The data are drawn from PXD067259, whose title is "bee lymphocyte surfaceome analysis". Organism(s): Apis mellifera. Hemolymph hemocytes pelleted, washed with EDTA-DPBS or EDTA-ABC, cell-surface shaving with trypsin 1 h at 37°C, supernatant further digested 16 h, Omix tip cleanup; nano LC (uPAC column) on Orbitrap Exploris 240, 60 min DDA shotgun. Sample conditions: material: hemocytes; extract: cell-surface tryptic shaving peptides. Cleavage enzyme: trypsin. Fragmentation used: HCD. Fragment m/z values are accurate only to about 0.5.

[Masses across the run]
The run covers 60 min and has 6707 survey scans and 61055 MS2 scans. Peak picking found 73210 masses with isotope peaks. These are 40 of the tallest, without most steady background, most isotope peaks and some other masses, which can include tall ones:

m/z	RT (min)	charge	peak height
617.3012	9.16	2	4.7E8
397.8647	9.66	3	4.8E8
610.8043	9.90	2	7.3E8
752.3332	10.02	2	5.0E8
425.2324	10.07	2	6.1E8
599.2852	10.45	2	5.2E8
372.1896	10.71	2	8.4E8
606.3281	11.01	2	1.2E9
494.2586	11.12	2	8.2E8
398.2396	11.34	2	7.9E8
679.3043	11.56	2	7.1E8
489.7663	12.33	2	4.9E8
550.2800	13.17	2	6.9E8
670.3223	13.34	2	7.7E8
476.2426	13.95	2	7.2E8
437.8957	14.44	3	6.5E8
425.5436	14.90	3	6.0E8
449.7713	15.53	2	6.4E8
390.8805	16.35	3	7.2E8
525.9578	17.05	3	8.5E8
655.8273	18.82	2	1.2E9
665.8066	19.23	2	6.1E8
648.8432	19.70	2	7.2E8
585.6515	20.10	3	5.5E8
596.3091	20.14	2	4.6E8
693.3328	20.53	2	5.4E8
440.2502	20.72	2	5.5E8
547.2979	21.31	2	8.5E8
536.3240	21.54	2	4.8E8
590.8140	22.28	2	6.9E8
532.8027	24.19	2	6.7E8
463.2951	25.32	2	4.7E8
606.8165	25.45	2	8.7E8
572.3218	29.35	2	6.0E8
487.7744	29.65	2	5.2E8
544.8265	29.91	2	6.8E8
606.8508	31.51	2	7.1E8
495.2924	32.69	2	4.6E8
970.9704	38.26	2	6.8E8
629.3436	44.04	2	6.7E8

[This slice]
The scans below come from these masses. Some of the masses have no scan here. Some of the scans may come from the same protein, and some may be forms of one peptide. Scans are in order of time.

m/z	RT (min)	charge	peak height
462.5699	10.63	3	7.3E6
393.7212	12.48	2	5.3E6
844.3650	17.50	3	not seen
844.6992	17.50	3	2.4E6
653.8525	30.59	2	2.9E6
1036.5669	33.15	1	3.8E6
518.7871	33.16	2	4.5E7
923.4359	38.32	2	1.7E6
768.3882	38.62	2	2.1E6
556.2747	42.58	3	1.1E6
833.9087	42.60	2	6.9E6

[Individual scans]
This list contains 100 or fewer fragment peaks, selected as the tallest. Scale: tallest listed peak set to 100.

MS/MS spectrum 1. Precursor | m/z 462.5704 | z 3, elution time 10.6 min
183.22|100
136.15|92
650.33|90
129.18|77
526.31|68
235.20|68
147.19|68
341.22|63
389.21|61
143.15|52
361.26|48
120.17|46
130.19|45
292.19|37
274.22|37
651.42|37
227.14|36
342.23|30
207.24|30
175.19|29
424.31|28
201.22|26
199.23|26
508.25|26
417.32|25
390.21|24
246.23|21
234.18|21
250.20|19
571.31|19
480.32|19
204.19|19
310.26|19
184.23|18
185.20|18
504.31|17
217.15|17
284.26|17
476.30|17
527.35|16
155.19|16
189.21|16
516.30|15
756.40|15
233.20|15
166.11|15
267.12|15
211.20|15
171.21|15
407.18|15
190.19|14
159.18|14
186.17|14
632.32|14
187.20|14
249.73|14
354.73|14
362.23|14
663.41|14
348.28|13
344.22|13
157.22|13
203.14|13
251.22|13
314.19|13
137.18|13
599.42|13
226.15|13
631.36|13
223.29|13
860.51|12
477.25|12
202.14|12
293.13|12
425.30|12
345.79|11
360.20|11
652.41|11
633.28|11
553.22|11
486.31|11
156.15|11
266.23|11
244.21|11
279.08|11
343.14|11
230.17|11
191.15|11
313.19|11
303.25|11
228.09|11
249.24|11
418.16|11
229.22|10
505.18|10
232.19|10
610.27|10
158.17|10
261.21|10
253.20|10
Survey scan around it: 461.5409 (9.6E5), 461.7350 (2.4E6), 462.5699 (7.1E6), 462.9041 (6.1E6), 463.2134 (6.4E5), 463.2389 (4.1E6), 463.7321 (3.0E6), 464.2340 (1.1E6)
Leading candidate: HPGPHPIPENYK [high, 99%]
Source protein: Nucleoprotein TPR isoform X1 (LOC413792, A0A7M7MP33)
Peaks accounted for: 147.19 = y1; 310.26 = y2; 424.31 = y3; 553.22 = y4; 650.33 = y5; 860.51 = y7; 235.20 = b2; 292.19 = b3; 389.21 = b4; 526.31 = b5; 129.18 = y1-H2O; 632.32 = y5-H2O; 217.15 = b2-H2O; 274.22 = b3-H2O; 508.25 = b5-H2O; 136.15 = Imm-Y; 527.35 = b5 isotope; 651.42 = y5 isotope

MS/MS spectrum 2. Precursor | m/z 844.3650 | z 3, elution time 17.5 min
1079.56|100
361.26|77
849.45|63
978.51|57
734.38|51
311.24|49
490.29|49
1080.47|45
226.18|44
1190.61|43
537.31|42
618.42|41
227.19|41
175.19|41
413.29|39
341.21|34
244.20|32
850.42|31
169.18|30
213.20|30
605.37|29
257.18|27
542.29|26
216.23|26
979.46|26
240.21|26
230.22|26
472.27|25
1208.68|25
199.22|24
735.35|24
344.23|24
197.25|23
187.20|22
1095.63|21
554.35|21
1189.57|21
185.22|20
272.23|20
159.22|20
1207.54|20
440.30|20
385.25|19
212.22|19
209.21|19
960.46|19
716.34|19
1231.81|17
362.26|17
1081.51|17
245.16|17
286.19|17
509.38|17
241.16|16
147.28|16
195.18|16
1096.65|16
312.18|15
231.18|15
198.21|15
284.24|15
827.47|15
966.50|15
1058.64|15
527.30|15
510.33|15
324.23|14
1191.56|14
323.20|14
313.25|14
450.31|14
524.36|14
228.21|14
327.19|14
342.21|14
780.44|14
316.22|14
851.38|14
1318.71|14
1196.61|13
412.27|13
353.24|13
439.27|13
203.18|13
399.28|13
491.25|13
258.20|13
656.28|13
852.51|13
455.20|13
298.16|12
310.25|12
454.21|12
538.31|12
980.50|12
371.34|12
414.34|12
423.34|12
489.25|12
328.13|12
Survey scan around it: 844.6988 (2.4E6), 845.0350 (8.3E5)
Leading candidate: DKPVNPEGEETQQTEDEDEWR [high, 99%]
Source protein: Protein CDV3 homolog (LOC552707, A0A7M7MSP7)
Peaks accounted for: 175.19 = y1; 361.26 = y2; 490.29 = y3; 605.37 = y4; 734.38 = y5; 849.45 = y6; 978.51 = y7; 1079.56 = y8; 1207.54 = y9; 1208.68 = y20 2+; 244.20 = b2; 341.21 = b3; 440.30 = b4; 554.35 = b5; 780.44 = b7; 966.50 = b9; 1095.63 = b10; 1196.61 = b11; 344.23 = y2-NH3; 472.27 = y3-H2O; 716.34 = y5-H2O; 960.46 = y7-H2O; 1189.57 = y9-H2O; 226.18 = b2-H2O; 323.20 = b3-H2O; 324.23 = b3-NH3; 423.34 = b4-NH3; 537.31 = b5-NH3; 216.23 = a2; 159.22 = Imm-W; 362.26 = y2 isotope; 491.25 = y3 isotope; 538.31 = b5-NH3 isotope; 735.35 = y5 isotope; 850.42 = y6 isotope; 979.46 = y7 isotope; 1080.47 = y8 isotope; 1096.65 = b10 isotope

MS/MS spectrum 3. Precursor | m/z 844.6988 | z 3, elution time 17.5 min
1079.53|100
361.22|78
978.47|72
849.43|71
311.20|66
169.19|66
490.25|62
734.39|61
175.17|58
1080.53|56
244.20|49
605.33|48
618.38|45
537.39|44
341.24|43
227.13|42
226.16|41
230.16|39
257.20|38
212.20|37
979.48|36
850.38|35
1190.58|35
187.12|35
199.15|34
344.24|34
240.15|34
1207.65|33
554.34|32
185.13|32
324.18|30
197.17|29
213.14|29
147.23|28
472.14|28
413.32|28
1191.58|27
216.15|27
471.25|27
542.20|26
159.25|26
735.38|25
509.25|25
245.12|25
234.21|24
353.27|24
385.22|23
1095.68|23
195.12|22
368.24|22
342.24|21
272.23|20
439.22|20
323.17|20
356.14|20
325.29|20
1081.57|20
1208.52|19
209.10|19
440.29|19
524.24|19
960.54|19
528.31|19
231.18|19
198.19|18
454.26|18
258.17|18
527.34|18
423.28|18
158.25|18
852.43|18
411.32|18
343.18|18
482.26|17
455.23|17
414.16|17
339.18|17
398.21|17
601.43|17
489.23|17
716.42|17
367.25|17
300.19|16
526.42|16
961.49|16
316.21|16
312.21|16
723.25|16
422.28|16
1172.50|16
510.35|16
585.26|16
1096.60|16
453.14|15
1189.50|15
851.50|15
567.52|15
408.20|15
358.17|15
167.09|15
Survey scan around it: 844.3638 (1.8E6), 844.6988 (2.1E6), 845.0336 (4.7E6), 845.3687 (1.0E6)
Leading candidate: DKPVNPEGEETQQTEDEDEWR via the M+1 peak [high, 99%]
Source protein: Protein CDV3 homolog (LOC552707, A0A7M7MSP7)
Peaks accounted for: 175.17 = y1; 361.22 = y2; 490.25 = y3; 605.33 = y4; 734.39 = y5; 849.43 = y6; 978.47 = y7; 1079.53 = y8; 1207.65 = y9; 244.20 = b2; 341.24 = b3; 554.34 = b5; 1189.50 = y9-H2O; 226.16 = b2-H2O; 227.13 = b2-NH3; 324.18 = b3-NH3; 422.28 = b4-H2O; 423.28 = b4-NH3; 216.15 = a2; 159.25 = Imm-W; 735.38 = y5 isotope; 850.38 = y6 isotope; 979.48 = y7 isotope; 1080.53 = y8 isotope

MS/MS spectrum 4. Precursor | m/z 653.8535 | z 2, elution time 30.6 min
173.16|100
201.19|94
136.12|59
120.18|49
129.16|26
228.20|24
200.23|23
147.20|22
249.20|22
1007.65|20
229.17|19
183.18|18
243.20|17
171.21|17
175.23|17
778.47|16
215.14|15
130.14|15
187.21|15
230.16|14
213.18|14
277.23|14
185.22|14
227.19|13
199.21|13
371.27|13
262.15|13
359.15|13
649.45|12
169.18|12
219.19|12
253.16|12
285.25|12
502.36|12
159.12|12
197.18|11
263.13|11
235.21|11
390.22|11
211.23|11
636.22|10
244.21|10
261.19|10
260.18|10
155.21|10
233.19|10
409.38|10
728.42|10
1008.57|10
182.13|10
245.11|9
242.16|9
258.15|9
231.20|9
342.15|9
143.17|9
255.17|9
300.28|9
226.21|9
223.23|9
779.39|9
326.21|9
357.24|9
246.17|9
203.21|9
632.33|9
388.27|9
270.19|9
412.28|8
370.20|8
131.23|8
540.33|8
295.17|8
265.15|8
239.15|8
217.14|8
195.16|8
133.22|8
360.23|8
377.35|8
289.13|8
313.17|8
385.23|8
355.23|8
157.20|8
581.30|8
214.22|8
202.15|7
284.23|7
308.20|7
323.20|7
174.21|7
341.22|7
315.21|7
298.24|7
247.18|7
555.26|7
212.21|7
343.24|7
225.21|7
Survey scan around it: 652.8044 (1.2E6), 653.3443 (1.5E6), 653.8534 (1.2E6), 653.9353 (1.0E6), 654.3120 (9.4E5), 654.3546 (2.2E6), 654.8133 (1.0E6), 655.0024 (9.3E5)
Leading candidate: SLVTQEFNQIK [high, 99%]
Source protein: Nucleoprotein TPR isoform X1 (LOC413792, A0A7M7MP33)
Peaks accounted for: 147.20 = y1; 260.18 = y2; 388.27 = y3; 502.36 = y4; 649.45 = y5; 778.47 = y6; 1007.65 = y8; 201.19 = b2; 300.28 = b3; 129.16 = y1-H2O; 242.16 = y2-H2O; 371.27 = y3-NH3; 183.18 = b2-H2O; 173.16 = a2; 120.18 = Imm-F; 779.39 = y6 isotope; 1008.57 = y8 isotope

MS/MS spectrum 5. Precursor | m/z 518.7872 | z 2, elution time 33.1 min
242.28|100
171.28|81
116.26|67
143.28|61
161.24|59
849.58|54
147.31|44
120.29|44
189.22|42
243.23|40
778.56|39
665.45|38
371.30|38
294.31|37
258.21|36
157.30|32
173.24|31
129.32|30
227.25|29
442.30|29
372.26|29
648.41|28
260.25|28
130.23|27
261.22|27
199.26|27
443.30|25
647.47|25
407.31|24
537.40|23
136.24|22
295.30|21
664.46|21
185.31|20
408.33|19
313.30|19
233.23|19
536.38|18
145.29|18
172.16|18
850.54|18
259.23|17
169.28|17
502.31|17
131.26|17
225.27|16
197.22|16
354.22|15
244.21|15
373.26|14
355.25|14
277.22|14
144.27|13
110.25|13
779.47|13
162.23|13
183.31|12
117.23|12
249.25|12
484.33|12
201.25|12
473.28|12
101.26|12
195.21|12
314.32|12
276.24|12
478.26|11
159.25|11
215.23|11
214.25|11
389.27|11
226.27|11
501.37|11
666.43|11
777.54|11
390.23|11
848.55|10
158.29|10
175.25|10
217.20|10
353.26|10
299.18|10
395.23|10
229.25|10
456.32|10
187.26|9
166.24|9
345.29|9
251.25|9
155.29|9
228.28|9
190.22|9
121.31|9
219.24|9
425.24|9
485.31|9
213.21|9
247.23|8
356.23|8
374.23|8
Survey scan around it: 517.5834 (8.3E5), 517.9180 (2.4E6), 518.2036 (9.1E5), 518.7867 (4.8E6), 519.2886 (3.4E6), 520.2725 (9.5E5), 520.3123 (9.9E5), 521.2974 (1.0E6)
Leading candidate: GLSNYLEIK [fairly high, 95%]
Source protein: Dynein heavy chain 1, axonemal-like (LOC113218865, A0A7M7MH62)
Peaks accounted for: 147.31 = y1; 260.25 = y2; 389.27 = y3; 502.31 = y4; 665.45 = y5; 779.47 = y6; 171.28 = b2; 258.21 = b3; 648.41 = b6; 242.28 = y2-H2O; 647.47 = y5-H2O; 848.55 = y7-H2O; 354.22 = b4-H2O; 143.28 = a2; 666.43 = y5 isotope

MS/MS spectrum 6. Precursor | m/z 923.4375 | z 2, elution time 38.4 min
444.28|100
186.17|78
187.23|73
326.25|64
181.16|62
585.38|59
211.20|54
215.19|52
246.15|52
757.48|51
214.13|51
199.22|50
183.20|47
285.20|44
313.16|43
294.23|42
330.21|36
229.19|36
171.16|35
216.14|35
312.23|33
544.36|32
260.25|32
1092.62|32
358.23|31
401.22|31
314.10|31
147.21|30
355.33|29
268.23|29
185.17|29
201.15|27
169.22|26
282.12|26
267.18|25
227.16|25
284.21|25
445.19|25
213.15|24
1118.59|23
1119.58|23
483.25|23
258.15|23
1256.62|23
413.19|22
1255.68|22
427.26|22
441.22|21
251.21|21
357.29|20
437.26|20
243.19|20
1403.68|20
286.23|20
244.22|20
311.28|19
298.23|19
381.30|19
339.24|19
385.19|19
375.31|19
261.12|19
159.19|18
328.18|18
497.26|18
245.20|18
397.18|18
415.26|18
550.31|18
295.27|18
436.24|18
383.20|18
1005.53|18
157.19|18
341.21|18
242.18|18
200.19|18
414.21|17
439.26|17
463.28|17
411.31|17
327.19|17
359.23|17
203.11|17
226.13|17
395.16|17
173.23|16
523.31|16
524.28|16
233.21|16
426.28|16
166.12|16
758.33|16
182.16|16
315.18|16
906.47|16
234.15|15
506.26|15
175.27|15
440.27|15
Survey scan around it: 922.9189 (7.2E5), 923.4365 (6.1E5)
Leading candidate: NVAPDIHSEEYFPTLN [fairly high, 90%]
Source protein: Protein CDV3 homolog (LOC552707, A0A7M7MSP7)
Peaks accounted for: 246.15 = y2; 444.28 = y4; 214.13 = b2; 285.20 = b3; 497.26 = b5; 1092.62 = b10; 1255.68 = b11; 229.19 = y2-NH3; 330.21 = y3-NH3; 426.28 = y4-H2O; 427.26 = y4-NH3; 267.18 = b3-H2O; 268.23 = b3-NH3; 186.17 = a2; 445.19 = y4 isotope

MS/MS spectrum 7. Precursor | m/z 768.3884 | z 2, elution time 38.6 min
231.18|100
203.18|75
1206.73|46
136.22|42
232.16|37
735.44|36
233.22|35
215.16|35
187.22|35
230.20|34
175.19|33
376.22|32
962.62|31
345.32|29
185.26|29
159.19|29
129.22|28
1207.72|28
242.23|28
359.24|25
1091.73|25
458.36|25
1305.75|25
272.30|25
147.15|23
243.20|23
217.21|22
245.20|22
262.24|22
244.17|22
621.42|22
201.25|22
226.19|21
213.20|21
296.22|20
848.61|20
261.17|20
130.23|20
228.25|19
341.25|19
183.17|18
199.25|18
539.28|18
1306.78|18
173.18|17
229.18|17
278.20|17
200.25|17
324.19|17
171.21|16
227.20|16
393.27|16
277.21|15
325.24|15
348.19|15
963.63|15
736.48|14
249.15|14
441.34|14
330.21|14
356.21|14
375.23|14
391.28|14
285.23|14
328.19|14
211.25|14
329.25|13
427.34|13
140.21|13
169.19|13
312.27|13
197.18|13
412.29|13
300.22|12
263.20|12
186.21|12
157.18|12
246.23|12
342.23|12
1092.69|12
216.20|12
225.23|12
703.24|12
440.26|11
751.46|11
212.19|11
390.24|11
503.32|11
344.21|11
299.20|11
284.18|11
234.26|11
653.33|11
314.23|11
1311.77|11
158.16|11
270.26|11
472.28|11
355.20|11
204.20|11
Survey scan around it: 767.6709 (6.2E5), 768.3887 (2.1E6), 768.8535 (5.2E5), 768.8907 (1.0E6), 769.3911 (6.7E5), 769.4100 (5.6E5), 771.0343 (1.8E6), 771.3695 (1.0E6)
Leading candidate: TEVDENLNYLLGR [high, 99%]
Source protein: Nucleoprotein TPR isoform X1 (LOC413792, A0A7M7MP33)
Peaks accounted for: 175.19 = y1; 345.32 = y3; 458.36 = y4; 621.42 = y5; 735.44 = y6; 848.61 = y7; 962.62 = y8; 1091.73 = y9; 1206.73 = y10; 1305.75 = y11; 231.18 = b2; 330.21 = b3; 157.18 = y1-H2O; 215.16 = y2-NH3; 441.34 = y4-NH3; 213.20 = b2-H2O; 312.27 = b3-H2O; 427.34 = b4-H2O; 203.18 = a2; 136.22 = Imm-Y; 736.48 = y6 isotope; 963.63 = y8 isotope; 1092.69 = y9 isotope; 1207.72 = y10 isotope; 1306.78 = y11 isotope

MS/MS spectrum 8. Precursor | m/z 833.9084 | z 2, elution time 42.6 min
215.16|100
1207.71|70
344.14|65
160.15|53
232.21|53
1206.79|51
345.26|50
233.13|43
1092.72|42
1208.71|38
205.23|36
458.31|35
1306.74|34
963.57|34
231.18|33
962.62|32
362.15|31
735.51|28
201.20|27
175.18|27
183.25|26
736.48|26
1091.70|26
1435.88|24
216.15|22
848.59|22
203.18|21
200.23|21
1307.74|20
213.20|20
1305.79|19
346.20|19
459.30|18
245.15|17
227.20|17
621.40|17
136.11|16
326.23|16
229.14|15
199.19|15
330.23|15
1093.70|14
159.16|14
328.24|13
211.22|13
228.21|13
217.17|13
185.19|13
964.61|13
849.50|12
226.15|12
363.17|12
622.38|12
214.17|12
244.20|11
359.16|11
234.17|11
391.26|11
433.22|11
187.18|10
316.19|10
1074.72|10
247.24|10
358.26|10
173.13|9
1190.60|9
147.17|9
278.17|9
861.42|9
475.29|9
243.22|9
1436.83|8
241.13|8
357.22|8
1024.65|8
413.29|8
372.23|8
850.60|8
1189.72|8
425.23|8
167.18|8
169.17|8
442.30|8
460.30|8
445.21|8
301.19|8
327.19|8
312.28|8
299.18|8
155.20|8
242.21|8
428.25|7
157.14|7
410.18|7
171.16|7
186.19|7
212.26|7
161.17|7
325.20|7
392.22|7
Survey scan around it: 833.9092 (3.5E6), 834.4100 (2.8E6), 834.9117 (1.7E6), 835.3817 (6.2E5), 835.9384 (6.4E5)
Against scan 7, the neutral mass is about 131.04 Da heavier. Recurring here: that scan's y4, y5, y6, y7, y8, y9, y10 and y11. Shifted by that mass: that scan's b2 to 362.15 (b3 here).
Leading candidate: MTEVDENLNYLLGR [high, 99%]
Source protein: Nucleoprotein TPR isoform X1 (LOC413792, A0A7M7MP33)
Peaks accounted for: 175.18 = y1; 232.21 = y2; 458.31 = y4; 621.40 = y5; 735.51 = y6; 848.59 = y7; 962.62 = y8; 1091.70 = y9; 1206.79 = y10; 1305.79 = y11; 362.15 = b3; 1435.88 = b12; 157.14 = y1-H2O; 328.24 = y3-NH3; 1189.72 = y10-NH3; 215.16 = b2-H2O; 344.14 = b3-H2O; 205.23 = a2; 433.22 = a4; 136.11 = Imm-Y; 849.50 = y7 isotope; 1436.83 = b12 isotope

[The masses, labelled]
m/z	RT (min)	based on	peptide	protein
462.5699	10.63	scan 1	HPGPHPIPENYK	Nucleoprotein TPR isoform X1 (A0A7M7MP33)
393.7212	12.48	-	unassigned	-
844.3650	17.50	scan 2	DKPVNPEGEETQQTEDEDEWR	Protein CDV3 homolog (A0A7M7MSP7)
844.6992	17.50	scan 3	DKPVNPEGEETQQTEDEDEWR via the M+1 peak	Protein CDV3 homolog (A0A7M7MSP7)
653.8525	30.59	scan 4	SLVTQEFNQIK	Nucleoprotein TPR isoform X1 (A0A7M7MP33)
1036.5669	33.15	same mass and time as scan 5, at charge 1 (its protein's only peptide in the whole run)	GLSNYLEIK	Dynein heavy chain 1, axonemal-like (A0A7M7MH62) (rests on one peptide)
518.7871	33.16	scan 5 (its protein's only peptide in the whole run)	GLSNYLEIK	Dynein heavy chain 1, axonemal-like (A0A7M7MH62) (rests on one peptide)
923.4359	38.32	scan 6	NVAPDIHSEEYFPTLN	Protein CDV3 homolog (A0A7M7MSP7)
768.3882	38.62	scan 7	TEVDENLNYLLGR	Nucleoprotein TPR isoform X1 (A0A7M7MP33)
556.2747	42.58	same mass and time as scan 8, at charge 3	MTEVDENLNYLLGR	Nucleoprotein TPR isoform X1 (A0A7M7MP33)
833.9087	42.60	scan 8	MTEVDENLNYLLGR	Nucleoprotein TPR isoform X1 (A0A7M7MP33)

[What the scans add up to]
- Scans 1, 4, 7 and 8: 4 peptides of Nucleoprotein TPR isoform X1 (LOC413792, A0A7M7MP33). These scans cover residues 480-493, 495-505 and 531-542 of its 570 residues.
- Scans 2, 3 and 6: 2 peptides of Protein CDV3 homolog (LOC552707, A0A7M7MSP7). These scans cover residues 44-64 and 166-181 of its 242 residues.